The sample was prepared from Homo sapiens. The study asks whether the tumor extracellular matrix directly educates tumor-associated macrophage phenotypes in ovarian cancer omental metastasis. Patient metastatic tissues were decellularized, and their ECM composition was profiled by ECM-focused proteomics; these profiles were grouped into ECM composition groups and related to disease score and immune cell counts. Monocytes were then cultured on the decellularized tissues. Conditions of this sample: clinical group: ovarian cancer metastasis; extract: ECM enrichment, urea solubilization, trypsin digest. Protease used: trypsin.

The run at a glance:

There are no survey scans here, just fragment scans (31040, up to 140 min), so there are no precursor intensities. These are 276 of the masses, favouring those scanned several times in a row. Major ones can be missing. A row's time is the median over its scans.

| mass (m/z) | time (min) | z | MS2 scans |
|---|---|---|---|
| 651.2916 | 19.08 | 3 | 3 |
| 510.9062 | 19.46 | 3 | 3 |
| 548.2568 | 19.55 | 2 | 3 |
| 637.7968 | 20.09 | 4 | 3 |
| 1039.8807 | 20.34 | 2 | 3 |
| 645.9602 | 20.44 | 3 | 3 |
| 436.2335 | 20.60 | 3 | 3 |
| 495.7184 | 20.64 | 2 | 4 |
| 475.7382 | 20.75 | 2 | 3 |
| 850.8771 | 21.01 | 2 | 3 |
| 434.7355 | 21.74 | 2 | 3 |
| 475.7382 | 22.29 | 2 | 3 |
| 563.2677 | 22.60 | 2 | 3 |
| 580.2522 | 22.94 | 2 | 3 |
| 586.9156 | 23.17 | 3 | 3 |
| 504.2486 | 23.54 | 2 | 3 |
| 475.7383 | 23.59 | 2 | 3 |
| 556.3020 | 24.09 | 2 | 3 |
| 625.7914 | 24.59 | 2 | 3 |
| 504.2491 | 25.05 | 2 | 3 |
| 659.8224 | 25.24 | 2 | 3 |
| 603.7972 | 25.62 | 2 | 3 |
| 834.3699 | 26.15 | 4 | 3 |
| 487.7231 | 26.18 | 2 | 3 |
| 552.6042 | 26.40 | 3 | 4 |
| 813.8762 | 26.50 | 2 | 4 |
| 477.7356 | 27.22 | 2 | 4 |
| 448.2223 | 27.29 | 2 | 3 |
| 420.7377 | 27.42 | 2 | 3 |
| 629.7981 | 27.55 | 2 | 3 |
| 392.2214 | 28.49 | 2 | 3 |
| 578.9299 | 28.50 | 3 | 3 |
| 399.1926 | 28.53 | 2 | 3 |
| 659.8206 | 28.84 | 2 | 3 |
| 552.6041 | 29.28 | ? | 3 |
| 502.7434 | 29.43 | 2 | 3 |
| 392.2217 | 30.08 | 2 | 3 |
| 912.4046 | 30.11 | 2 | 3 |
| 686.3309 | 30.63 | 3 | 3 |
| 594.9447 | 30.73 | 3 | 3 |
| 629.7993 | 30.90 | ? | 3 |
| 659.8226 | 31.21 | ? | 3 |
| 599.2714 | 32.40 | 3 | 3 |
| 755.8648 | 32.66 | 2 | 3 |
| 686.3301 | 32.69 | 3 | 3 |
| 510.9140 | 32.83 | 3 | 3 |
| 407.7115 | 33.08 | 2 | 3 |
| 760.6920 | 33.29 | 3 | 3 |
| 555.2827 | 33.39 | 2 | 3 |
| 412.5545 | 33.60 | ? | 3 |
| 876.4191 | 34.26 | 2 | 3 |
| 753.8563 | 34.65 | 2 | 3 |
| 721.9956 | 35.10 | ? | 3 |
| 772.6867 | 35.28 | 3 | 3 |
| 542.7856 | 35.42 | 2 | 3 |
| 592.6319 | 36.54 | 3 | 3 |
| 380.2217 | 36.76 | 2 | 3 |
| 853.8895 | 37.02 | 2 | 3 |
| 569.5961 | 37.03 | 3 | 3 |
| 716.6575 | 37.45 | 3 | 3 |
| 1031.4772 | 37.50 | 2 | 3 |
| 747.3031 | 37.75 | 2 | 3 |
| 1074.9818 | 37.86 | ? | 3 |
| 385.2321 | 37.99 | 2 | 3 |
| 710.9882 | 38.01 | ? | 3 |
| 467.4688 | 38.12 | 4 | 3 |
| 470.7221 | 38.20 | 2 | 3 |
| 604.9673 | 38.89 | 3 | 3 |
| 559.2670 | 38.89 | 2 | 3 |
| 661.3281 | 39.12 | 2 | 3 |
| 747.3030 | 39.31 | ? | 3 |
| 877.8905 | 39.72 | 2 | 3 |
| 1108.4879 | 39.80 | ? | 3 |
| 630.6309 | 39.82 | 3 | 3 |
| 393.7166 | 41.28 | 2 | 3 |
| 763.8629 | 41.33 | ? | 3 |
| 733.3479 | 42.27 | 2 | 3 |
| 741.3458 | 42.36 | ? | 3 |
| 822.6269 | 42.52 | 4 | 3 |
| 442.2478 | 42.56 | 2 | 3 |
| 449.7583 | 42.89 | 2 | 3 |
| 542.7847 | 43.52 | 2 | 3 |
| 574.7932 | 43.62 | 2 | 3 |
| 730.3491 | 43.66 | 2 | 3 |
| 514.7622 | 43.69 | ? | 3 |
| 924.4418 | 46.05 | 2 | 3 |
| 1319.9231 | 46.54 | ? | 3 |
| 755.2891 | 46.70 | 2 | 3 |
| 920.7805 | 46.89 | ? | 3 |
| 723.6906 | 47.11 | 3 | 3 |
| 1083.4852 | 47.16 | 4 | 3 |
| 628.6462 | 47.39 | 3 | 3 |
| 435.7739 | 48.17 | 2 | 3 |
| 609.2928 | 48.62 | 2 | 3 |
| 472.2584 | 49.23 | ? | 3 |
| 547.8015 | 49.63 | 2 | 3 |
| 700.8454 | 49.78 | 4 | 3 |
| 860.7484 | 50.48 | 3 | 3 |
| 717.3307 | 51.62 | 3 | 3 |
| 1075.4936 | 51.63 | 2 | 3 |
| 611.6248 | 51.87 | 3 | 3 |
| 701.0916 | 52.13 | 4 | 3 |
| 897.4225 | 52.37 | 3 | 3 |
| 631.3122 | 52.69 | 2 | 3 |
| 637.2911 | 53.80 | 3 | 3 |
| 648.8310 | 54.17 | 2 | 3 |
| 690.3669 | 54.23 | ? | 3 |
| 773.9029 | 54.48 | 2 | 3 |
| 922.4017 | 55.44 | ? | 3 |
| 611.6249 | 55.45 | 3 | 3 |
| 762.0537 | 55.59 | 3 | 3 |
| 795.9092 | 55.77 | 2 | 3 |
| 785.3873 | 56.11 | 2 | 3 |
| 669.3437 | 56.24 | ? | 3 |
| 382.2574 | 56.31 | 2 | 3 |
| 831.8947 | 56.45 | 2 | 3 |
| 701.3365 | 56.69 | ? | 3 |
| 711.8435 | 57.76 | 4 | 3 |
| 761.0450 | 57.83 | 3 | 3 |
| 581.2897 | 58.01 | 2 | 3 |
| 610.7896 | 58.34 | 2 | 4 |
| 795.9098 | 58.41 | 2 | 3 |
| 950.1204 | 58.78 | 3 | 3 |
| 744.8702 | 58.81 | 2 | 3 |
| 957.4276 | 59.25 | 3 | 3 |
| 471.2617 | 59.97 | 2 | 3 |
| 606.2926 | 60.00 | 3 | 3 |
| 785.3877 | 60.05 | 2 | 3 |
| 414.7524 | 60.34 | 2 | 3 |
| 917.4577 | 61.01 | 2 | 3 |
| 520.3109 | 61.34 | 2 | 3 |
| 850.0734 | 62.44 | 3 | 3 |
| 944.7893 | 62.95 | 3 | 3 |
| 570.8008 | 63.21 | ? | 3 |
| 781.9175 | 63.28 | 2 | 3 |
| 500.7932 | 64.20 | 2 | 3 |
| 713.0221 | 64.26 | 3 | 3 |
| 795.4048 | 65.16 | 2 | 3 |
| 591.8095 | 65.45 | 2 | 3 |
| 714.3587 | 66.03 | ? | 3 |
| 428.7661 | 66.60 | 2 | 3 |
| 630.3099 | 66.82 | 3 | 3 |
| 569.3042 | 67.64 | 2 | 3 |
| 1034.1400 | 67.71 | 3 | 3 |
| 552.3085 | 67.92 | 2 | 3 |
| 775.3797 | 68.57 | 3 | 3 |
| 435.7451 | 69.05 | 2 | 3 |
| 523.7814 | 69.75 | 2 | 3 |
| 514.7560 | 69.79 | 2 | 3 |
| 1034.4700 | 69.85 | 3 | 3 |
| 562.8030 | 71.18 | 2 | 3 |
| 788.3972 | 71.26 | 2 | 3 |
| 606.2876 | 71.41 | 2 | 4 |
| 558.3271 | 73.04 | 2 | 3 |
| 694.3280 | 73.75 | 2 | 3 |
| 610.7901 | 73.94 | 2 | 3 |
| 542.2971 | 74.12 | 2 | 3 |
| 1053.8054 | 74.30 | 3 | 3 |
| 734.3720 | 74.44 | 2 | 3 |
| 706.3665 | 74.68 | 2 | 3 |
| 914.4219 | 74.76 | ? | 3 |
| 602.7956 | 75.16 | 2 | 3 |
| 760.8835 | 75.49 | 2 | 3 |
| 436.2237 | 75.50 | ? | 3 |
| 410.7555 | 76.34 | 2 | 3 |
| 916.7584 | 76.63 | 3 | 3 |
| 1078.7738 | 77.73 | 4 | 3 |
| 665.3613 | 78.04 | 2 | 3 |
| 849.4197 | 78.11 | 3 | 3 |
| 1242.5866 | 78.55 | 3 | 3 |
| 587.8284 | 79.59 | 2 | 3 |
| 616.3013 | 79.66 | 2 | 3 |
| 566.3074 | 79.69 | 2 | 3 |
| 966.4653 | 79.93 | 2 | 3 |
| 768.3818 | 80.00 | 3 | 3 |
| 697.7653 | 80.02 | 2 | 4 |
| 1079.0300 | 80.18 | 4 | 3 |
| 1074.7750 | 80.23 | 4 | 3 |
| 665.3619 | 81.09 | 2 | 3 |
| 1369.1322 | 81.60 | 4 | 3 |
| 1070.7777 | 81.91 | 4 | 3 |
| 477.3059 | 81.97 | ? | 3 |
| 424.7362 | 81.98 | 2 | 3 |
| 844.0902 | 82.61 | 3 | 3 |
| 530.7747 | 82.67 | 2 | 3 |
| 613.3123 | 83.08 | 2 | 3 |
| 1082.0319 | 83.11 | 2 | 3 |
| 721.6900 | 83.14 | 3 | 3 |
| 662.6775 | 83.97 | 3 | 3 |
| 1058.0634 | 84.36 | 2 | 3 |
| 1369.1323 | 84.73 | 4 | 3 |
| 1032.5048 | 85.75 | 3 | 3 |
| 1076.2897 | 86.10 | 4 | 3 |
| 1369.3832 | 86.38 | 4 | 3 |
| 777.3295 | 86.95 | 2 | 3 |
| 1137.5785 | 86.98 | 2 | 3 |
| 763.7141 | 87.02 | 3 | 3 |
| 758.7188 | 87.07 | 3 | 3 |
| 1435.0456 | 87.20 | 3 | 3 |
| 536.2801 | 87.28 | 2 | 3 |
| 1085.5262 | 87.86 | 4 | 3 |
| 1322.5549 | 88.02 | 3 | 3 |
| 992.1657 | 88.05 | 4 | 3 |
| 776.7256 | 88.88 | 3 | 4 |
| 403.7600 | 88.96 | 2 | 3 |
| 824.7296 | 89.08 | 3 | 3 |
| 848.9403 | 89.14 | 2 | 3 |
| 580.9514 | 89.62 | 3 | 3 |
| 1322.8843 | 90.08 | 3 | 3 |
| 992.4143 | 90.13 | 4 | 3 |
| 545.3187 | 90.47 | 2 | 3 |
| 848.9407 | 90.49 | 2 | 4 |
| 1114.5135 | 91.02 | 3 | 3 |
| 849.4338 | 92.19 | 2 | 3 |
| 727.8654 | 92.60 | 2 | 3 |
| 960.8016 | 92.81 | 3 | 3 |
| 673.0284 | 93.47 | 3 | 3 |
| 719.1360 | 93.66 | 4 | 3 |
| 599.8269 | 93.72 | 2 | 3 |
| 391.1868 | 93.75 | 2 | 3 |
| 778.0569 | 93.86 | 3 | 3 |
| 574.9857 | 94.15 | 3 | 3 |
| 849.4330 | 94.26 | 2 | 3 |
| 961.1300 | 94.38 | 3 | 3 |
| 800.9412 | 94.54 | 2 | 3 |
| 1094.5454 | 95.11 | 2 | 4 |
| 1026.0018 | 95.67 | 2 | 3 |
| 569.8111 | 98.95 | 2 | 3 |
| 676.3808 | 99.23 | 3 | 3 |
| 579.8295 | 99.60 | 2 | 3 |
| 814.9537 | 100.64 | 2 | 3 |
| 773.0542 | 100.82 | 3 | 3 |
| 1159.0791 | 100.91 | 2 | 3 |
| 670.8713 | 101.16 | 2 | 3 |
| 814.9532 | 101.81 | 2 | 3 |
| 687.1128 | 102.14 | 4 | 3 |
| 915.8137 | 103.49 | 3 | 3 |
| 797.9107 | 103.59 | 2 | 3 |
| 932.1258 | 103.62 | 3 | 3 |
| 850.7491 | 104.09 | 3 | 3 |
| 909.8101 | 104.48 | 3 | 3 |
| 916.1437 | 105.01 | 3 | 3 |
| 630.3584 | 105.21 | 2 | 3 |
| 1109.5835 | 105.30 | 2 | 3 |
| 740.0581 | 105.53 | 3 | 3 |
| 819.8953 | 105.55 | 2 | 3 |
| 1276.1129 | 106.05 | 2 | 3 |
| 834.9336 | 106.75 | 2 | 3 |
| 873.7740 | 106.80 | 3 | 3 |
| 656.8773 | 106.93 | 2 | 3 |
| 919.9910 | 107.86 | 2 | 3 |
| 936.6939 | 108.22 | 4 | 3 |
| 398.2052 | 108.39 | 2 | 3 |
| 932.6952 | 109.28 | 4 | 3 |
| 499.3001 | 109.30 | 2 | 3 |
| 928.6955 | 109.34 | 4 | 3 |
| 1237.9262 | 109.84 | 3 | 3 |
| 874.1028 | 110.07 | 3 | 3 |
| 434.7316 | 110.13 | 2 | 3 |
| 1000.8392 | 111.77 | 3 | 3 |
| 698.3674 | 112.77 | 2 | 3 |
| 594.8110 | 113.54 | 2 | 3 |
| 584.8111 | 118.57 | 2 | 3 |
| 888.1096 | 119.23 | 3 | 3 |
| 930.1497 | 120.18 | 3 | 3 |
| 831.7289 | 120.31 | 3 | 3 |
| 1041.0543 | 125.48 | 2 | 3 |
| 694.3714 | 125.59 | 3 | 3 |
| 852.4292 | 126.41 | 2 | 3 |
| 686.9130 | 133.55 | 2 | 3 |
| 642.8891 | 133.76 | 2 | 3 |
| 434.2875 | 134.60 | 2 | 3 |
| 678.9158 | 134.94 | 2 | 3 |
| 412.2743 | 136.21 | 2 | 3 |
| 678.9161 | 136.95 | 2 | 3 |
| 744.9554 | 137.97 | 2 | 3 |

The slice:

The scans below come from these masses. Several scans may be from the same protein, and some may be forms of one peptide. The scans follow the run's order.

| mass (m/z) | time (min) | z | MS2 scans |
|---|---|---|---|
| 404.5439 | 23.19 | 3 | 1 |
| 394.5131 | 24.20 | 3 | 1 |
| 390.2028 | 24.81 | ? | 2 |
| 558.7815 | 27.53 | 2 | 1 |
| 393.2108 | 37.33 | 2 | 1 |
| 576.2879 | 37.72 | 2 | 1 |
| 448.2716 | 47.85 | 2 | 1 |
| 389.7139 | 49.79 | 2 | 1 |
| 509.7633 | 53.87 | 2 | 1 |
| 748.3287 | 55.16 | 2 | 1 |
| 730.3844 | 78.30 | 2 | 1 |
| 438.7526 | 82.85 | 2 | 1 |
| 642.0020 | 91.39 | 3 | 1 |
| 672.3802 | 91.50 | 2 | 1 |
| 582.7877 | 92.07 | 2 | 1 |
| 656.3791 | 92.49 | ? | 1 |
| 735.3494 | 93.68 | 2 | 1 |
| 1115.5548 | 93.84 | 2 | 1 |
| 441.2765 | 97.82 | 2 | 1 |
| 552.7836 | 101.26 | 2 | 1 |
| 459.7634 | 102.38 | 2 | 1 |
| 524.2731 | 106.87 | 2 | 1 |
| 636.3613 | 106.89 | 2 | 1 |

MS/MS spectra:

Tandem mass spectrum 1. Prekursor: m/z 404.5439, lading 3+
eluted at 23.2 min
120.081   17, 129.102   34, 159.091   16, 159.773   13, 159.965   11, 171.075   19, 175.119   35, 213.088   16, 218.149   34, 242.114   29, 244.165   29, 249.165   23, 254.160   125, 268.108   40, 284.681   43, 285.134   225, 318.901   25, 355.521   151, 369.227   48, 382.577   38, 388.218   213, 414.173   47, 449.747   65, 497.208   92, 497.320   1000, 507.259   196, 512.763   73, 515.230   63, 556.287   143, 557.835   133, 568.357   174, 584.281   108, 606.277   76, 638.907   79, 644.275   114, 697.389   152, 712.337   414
Candidates, best first:
1) FHETEAPRPK, almost certain
Protein: NADH dehydrogenase [ubiquinone] 1 alpha subcomplex subunit 6 (NDUFA6, P56556)
Peak identities:
120.081 immonium F
129.102 y1-H2O
244.165 y2
249.165 y4^2+
254.160 int(PR)
284.681 y5^2+
285.134 b2
355.521 y9^3+
414.173 b3
497.208 b4-H2O
497.320 y4
515.230 b4
568.357 y5
644.275 b5
697.389 y6

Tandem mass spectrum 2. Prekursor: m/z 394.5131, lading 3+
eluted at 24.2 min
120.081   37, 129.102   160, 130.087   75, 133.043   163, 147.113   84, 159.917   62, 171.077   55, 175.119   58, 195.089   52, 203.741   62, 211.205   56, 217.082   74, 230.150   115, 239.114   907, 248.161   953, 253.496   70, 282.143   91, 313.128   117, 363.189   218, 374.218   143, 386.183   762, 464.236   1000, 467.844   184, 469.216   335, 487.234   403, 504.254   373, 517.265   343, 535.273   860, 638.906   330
Candidates, best first:
1) THFTC(+57.02)ATDTK, almost certain
Protein: Guanine nucleotide-binding protein G(i) subunit alpha-2 (GNAI2, P04899) (or a close relative)
Peak identities:
120.081 immonium F
129.102 y1-H2O
130.087 y1-NH3
133.043 immonium C(cam)
147.113 y1
217.082 int(TD)
230.150 y2-H2O
239.114 b2
248.161 y2
363.189 y3
386.183 b3
464.236 y4
469.216 b4-H2O
487.234 b4
517.265 y5-H2O
535.273 y5

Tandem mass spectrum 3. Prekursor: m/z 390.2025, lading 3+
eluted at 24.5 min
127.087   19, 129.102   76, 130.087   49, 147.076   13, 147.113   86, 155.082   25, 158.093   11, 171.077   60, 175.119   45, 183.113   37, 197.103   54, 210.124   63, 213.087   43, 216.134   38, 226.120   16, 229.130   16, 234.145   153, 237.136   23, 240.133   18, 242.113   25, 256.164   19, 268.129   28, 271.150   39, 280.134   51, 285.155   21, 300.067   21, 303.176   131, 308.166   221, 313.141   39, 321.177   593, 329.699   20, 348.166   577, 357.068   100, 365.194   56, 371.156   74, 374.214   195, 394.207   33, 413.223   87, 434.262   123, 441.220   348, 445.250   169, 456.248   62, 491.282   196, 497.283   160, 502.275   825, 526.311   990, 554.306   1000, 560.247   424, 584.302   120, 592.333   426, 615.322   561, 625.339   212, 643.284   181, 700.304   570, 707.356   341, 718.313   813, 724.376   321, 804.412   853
Candidates, best first:
1) QVHPDTGISSK, almost certain
Protein: Histone H2B type 1-D (H2BC5, P58876) (or a close relative)
Peak identities:
129.102 y1-H2O
130.087 y1-NH3
147.113 y1
210.124 b2-H2O
213.087 int(PD)
216.134 y2-H2O
234.145 y2
237.136 int(VH)
280.134 b5-H2O^2+
321.177 y3
348.166 b3-NH3
365.194 b3
371.156 int(PDTG)
434.262 y4
491.282 y5
560.247 b5-NH3
592.333 y6
707.356 y7
718.313 b7-NH3
804.412 y8

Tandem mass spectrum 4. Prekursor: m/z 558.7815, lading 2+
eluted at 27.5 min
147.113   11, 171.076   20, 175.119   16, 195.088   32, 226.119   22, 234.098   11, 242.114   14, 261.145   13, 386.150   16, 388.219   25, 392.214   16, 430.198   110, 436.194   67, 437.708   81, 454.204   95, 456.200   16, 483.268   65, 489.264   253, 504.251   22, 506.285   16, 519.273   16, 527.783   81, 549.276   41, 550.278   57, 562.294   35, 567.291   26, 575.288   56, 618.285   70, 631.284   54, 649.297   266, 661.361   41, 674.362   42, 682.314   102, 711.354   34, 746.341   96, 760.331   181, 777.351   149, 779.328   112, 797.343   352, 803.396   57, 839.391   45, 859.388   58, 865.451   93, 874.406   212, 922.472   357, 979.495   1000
Candidates, best first:
1) HGGGFVAQTSR, almost certain
Protein: Hormone-sensitive lipase (LIPE, Q05469)
Peak identities:
175.119 y1
195.088 b2
234.098 b3-H2O
456.200 b5
562.294 y5
661.361 y6
865.451 y8
922.472 y9
979.495 y10

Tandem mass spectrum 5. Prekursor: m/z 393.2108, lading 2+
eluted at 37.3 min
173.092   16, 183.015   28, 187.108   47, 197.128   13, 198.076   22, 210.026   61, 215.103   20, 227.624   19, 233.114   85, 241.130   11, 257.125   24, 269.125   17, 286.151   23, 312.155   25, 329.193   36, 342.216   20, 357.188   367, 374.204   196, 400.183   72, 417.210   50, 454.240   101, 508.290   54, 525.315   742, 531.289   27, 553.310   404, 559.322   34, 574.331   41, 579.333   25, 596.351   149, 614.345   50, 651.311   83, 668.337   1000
Candidates, best first:
1) REAPVDV, almost certain
Protein: Voltage-gated monoatomic cation channel TMEM109 (TMEM109, Q9BVC6)
Peak identities:
197.128 int(PV)
215.103 y2-H2O
227.624 b4^2+
233.114 y2
269.125 b2-NH3
286.151 b2
312.155 int(PVD)
329.193 a3
357.188 b3
454.240 b4
525.315 a5
553.310 b5
651.311 b6-NH3
668.337 b6

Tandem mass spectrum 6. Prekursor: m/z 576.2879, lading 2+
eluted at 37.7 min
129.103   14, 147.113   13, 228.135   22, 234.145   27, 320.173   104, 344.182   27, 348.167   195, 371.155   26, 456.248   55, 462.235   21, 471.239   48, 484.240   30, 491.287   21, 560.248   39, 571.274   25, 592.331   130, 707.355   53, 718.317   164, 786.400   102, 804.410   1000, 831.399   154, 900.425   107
Compared with scan 3, this peptide measures about 17.02 Da lighter. Shared peaks include that scan's y1, y2, y5, y6, y7 and y8. Moved by the same mass: that scan's b3 to 348.167.
Candidates, best first:
1) (-17.03)-QVHPDTGISSK, almost certain
Protein: Histone H2B type 1-D (H2BC5, P58876) (or a close relative)
Peak identities:
129.103 y1-H2O
147.113 y1
234.145 y2
320.173 a3
348.167 b3
371.155 int(PDTG)
462.235 y9-H2O^2+
471.239 y9^2+
484.240 int(PDTGI)
491.287 y5
560.248 b5
571.274 int(PDTGIS)
592.331 y6
707.355 y7
718.317 b7
786.400 y8-H2O
804.410 y8
831.399 b8
900.425 b9-H2O

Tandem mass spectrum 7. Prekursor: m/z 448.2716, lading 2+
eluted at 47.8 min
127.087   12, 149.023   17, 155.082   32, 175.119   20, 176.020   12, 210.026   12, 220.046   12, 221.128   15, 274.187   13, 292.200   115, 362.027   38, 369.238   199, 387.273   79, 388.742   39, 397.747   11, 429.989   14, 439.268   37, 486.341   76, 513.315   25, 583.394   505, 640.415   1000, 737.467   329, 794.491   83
Candidates, best first:
1) TGPGPVLVR, almost certain
Protein: Hormone-sensitive lipase (LIPE, Q05469)
Peak identities:
127.087 int(GP-CO)
155.082 int(GP)
175.119 y1
274.187 y2
292.200 y5^2+
369.238 y7^2+
387.273 y3
397.747 y8^2+
439.268 precursor-H2O^2+
486.341 y4
583.394 y5
640.415 y6
737.467 y7
794.491 y8

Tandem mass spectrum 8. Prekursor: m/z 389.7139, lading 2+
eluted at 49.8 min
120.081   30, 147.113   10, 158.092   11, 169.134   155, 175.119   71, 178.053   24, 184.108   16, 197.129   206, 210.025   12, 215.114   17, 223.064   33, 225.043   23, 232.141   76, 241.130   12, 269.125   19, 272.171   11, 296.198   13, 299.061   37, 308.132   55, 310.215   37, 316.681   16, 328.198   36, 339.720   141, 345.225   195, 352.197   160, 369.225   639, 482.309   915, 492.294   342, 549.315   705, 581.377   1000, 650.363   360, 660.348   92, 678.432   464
Candidates, best first:
1) GATGFLGR, almost certain
Protein: NADH dehydrogenase [ubiquinone] 1 alpha subcomplex subunit 9, mitochondrial (NDUFA9, Q16795)
Peak identities:
120.081 immonium F
158.092 y1-NH3
175.119 y1
215.114 y2-NH3
232.141 y2
269.125 b4-H2O
316.681 y6-H2O^2+
328.198 y3-NH3
345.225 y3
352.197 y7-H2O^2+
492.294 y4
549.315 y5
650.363 y6

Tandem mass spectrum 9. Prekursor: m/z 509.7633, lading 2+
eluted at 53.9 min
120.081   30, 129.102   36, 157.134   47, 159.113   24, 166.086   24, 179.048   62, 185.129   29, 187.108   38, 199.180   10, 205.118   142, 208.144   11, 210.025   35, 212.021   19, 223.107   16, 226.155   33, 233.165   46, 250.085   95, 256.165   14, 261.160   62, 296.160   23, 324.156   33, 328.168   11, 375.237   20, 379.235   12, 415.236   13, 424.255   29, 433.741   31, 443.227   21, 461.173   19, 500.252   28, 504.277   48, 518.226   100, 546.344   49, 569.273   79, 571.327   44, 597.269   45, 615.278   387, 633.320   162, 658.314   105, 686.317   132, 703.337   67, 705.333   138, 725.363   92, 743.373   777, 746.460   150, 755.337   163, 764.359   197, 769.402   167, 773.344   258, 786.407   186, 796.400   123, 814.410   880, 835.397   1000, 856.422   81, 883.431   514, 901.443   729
Candidates, best first:
1) KPPTFGDASV, almost certain
Protein: ATP synthase F(1) complex subunit gamma, mitochondrial (ATP5F1C, P36542)
Peak identities:
120.081 immonium F
187.108 y2-H2O
205.118 y2
208.144 b2-H2O
226.155 b2
296.160 int(PPT)
424.255 b4
443.227 int(PPTF)
500.252 int(PPTFG)
518.226 int(PTFGD)
571.327 b5
615.278 int(PPTFGD)
725.363 b7-H2O
743.373 b7
796.400 b8-H2O
814.410 b8
883.431 b9-H2O
901.443 b9

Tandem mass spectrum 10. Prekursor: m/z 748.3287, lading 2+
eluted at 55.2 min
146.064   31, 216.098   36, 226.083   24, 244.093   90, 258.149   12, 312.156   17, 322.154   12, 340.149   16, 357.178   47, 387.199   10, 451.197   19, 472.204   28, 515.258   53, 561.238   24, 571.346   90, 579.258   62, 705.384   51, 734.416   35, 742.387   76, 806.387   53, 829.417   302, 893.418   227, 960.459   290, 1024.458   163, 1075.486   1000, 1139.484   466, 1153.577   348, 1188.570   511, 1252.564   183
Candidates, best first:
1) NEIDMSNIQEM(+15.99)R, almost certain
Protein: Dihydrolipoyllysine-residue succinyltransferase component of 2-oxoglutarate dehydrogenase complex, mitochondrial (DLST, P36957)
Peak identities:
216.098 a2
226.083 b2-H2O
244.093 b2
322.154 y2
340.149 b3-NH3
357.178 b3
387.199 y3-CH4SO
451.197 y3
472.204 b4
515.258 y4-CH4SO
579.258 y4
742.387 y6-CH4SO
806.387 y6
829.417 y7-CH4SO
893.418 y7
960.459 y8-CH4SO
1024.458 y8
1075.486 y9-CH4SO
1139.484 y9
1188.570 y10-CH4SO
1252.564 y10

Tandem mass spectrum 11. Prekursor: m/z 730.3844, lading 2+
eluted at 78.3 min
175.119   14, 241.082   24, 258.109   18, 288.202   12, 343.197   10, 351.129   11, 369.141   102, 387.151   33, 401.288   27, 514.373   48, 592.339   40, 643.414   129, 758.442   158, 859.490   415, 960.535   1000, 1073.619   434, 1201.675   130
Candidates, best first:
1) EEQLTTDEILIR, almost certain
Protein: Glutaryl-CoA dehydrogenase, mitochondrial (GCDH, Q92947)
Peak identities:
175.119 y1
241.082 b2-H2O
258.109 int(EQ)
288.202 y2
343.197 int(QLT)
369.141 b3-H2O
387.151 b3
401.288 y3
514.373 y4
592.339 y10-H2O^2+
643.414 y5
758.442 y6
859.490 y7
960.535 y8
1073.619 y9
1201.675 y10

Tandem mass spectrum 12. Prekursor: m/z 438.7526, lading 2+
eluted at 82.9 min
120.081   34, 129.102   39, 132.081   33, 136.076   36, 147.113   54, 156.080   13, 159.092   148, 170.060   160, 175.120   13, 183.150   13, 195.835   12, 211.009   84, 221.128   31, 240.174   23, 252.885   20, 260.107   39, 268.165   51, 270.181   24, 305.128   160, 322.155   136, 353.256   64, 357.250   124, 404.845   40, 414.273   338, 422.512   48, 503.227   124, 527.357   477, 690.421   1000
Candidates, best first:
1) WYLGPLK, almost certain
Protein: Acylglycerol kinase, mitochondrial (AGK, Q53H12)
Peak identities:
129.102 y1-H2O
136.076 immonium Y
147.113 y1
159.092 immonium W
268.165 int(LGP)
322.155 a2
357.250 y3
414.273 y4
527.357 y5
690.421 y6

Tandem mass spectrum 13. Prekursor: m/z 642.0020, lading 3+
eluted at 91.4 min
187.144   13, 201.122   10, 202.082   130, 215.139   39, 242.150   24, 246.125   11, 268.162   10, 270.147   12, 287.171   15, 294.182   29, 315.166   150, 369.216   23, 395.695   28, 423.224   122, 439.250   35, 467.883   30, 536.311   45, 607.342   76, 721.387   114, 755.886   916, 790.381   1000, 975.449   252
Candidates, best first:
1) SNLVPPVELANPENQFR, highly likely
Protein: Guanine nucleotide-binding protein G(s) subunit alpha isoforms short (GNAS, P63092)
Peak identities:
202.082 b2
287.171 a3
294.182 int(VPP)
315.166 b3
395.695 y6^2+
423.224 int(PPVE)
536.311 int(PPVEL)
607.342 int(PPVELA)
755.886 y13^2+
790.381 y6

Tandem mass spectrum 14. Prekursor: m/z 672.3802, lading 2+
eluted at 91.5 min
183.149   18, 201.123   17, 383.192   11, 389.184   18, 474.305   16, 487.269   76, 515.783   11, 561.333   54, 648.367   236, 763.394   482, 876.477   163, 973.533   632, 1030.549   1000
Candidates, best first:
1) LSLGPIDSSVLSR, almost certain
Protein: Monoglyceride lipase (MGLL, Q99685)
Peak identities:
201.123 b2
383.192 int(GPID)
474.305 y4
487.269 y9^2+
515.783 y10^2+
561.333 y5
648.367 y6
763.394 y7
876.477 y8
973.533 y9
1030.549 y10

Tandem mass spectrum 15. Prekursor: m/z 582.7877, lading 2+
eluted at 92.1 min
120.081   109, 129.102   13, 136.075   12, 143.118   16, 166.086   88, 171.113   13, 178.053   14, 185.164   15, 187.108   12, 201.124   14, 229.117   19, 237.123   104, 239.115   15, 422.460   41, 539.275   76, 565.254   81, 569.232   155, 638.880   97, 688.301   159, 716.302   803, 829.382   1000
Candidates, best first:
1) THSDQFLVAF, almost certain
Protein: ATP synthase F(1) complex subunit gamma, mitochondrial (ATP5F1C, P36542)
Peak identities:
120.081 immonium F
143.118 int(VA-CO)
166.086 y1
171.113 int(VA)
237.123 y2
239.115 b2
569.232 b5
688.301 a6
716.302 b6
829.382 b7

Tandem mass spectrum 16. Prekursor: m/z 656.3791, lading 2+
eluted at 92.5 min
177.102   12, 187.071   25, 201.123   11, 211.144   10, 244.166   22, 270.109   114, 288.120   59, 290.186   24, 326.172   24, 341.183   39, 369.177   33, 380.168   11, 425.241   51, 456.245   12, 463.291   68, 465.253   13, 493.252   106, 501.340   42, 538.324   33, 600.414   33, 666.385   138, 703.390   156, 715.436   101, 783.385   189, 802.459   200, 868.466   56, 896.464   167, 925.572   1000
Candidates, best first:
1) GETVPLDVLQIK, almost certain
Protein: Acylglycerol kinase, mitochondrial (AGK, Q53H12)
Peak identities:
187.071 b2
201.123 int(TV)
211.144 int(PL)
270.109 b3-H2O
288.120 b3
326.172 int(PLD)
369.177 b4-H2O
425.241 int(VPLD)
456.245 int(DVLQ)
463.291 y8^2+
501.340 y4
538.324 int(PLDVL)
600.414 y5
666.385 int(PLDVLQ)
715.436 y6
925.572 y8

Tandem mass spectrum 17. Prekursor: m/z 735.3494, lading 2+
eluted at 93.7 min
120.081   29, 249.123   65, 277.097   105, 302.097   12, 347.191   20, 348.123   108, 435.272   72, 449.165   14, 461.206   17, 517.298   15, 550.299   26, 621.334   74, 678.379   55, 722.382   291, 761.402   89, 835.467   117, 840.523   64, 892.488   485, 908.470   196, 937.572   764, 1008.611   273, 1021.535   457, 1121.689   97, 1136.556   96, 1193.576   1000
Candidates, best first:
1) FEGDEGLTADFLR, almost certain
Protein: Hormone-sensitive lipase (LIPE, Q05469)
Peak identities:
120.081 immonium F
249.123 a2
302.097 int(EGD)
435.272 y3
449.165 b4
550.299 y4
621.334 y5
722.382 y6
835.467 y7
892.488 y8
1021.535 y9
1136.556 y10
1193.576 y11

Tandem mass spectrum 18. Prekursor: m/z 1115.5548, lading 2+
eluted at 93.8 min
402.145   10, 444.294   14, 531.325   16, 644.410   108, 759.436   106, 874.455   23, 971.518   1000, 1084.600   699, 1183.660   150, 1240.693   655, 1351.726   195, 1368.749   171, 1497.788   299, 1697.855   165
Candidates, best first:
1) ALSC(+57.02)TAEEQGVLPDDLSGVIR, almost certain
Protein: Guanine nucleotide-binding protein G(i) subunit alpha-2 (GNAI2, P04899)
Peak identities:
444.294 y4
531.325 y5
644.410 y6
759.436 y7
874.455 y8
971.518 y9
1084.600 y10
1183.660 y11
1240.693 y12
1351.726 y13-NH3
1368.749 y13
1497.788 y14
1697.855 y16

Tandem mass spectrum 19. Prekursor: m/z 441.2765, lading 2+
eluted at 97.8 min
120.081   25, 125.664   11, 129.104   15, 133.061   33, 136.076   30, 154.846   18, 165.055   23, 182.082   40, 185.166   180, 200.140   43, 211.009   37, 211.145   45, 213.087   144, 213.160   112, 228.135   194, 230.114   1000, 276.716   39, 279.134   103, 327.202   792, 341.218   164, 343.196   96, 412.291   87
Candidates, best first:
1) VLNLVLPN, highly likely
Protein: Monoglyceride lipase (MGLL, Q99685)
Peak identities:
133.061 y1
185.166 a2
200.140 int(LN-CO)
211.145 int(LP)
213.087 y2-NH3
213.160 b2
228.135 int(LN)
230.114 y2
327.202 b3
341.218 int(LNL)
343.196 y3

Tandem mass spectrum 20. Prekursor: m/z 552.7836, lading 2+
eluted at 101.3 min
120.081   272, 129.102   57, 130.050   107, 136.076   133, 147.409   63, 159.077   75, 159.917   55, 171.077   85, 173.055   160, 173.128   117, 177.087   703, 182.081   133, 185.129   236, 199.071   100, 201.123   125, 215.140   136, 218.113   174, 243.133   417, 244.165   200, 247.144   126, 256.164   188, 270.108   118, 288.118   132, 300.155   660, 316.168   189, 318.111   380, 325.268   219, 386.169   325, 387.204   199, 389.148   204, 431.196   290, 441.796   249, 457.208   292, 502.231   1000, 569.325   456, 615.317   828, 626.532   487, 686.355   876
Candidates, best first:
1) LADMALALESA, almost certain
Protein: Short-chain specific acyl-CoA dehydrogenase, mitochondrial (ACADS, P16219)
Peak identities:
159.077 y2-H2O
177.087 y2
185.129 b2
215.140 int(LE-CO)
243.133 int(LE)
256.164 int(ALA)
288.118 y3-H2O
300.155 b3
316.168 int(MAL)
318.111 int(ADM)
387.204 int(MALA)
389.148 int(ADMA)
431.196 b4
502.231 b5
615.317 b6
686.355 b7

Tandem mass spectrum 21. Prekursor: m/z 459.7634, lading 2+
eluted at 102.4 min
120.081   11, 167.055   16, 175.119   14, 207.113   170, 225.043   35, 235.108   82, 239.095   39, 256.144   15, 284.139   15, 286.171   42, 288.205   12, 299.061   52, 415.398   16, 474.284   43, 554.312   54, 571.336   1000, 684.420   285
Candidates, best first:
1) SFLPWIR, almost certain
Protein: Cathepsin G (CTSG, P08311)
Peak identities:
120.081 immonium F
175.119 y1
207.113 a2
235.108 b2
256.144 int(PW-CO)
284.139 int(PW)
286.171 y4^2+
288.205 y2
474.284 y3
554.312 y4-NH3
571.336 y4
684.420 y5

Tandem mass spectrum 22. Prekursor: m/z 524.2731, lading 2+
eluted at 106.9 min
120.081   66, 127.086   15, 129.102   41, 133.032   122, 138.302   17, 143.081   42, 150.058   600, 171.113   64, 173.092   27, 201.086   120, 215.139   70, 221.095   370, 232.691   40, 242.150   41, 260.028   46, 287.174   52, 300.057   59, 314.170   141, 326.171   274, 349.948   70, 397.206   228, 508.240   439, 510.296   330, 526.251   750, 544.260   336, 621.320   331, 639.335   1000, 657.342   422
Candidates, best first:
1) EAIETIVAAM, almost certain
Protein: Guanine nucleotide-binding protein G(s) subunit alpha isoforms short (GNAS, P63092)
Peak identities:
143.081 int(AA)
150.058 y1
171.113 int(VA)
173.092 a2
201.086 b2
215.139 int(TI)
221.095 y2
242.150 int(VAA)
314.170 b3
526.251 b5-H2O
544.260 b5
639.335 b6-H2O
657.342 b6

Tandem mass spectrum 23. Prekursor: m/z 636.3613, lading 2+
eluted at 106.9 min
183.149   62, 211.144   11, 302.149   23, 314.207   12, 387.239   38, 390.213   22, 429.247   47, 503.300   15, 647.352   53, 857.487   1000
Candidates, best first:
1) FGPIPLGSLGWK, highly likely
Protein: NADH dehydrogenase [ubiquinone] 1 alpha subcomplex subunit 9, mitochondrial (NDUFA9, Q16795)
Peak identities:
183.149 int(PI-CO)
211.144 int(PI)
302.149 b3
390.213 y3
429.247 y8^2+
503.300 y4
647.352 y6
857.487 y8

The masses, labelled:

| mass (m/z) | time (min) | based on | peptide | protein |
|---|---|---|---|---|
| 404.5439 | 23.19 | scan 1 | FHETEAPRPK | NDUFA6 |
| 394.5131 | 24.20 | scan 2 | THFTC(+57.02)ATDTK | GNAI2 (or a close relative) |
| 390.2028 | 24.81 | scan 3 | QVHPDTGISSK | H2BC5 (or a close relative) |
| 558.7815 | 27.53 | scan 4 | HGGGFVAQTSR | LIPE |
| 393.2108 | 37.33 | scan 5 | REAPVDV | TMEM109 |
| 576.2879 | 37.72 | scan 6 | (-17.03)-QVHPDTGISSK | H2BC5 (or a close relative) |
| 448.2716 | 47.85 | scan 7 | TGPGPVLVR | LIPE |
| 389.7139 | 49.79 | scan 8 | GATGFLGR | NDUFA9 |
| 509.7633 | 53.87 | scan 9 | KPPTFGDASV | ATP5F1C |
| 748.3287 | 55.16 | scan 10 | NEIDMSNIQEM(+15.99)R | DLST |
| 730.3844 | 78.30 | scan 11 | EEQLTTDEILIR | GCDH |
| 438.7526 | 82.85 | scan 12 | WYLGPLK | AGK |
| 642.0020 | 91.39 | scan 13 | SNLVPPVELANPENQFR | GNAS |
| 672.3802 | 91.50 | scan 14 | LSLGPIDSSVLSR | MGLL |
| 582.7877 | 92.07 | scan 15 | THSDQFLVAF | ATP5F1C |
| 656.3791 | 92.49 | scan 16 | GETVPLDVLQIK | AGK |
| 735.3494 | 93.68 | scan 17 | FEGDEGLTADFLR | LIPE |
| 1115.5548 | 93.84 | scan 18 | ALSC(+57.02)TAEEQGVLPDDLSGVIR | GNAI2 |
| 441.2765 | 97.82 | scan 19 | VLNLVLPN | MGLL |
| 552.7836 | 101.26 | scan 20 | LADMALALESA | ACADS |
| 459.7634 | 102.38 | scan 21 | SFLPWIR | CTSG |
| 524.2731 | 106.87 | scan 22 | EAIETIVAAM | GNAS |
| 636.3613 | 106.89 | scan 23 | FGPIPLGSLGWK | NDUFA9 |

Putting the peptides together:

- Scans 2 and 18: 2 peptides of Guanine nucleotide-binding protein G(i) subunit alpha-2 (GNAI2, P04899). These scans cover residues 109-129 and 322-331 of its 355 residues. 1 of the peptides could also come from a close relative.
- Scans 4, 7 and 17: 3 peptides of Hormone-sensitive lipase (LIPE, Q05469). These scans cover residues 443-455, 596-604 and 651-661 of its 1076 residues.
- Scans 8 and 23: 2 peptides of NADH dehydrogenase [ubiquinone] 1 alpha subcomplex subunit 9, mitochondrial (NDUFA9, Q16795). These scans cover residues 60-67 and 223-234 of its 377 residues.
- Scans 9 and 15: 2 peptides of ATP synthase F(1) complex subunit gamma, mitochondrial (ATP5F1C, P36542). These scans cover residues 144-153 and 159-168 of its 298 residues.
- Scans 12 and 16: 2 peptides of Acylglycerol kinase, mitochondrial (AGK, Q53H12). These scans cover residues 185-196 and 225-231 of its 422 residues.
- Scans 13 and 22: 2 peptides of Guanine nucleotide-binding protein G(s) subunit alpha isoforms short (GNAS, P63092). These scans cover residues 101-127 of its 394 residues.
- Scans 14 and 19: 2 peptides of Monoglyceride lipase (MGLL, Q99685). These scans cover residues 166-186 of its 303 residues.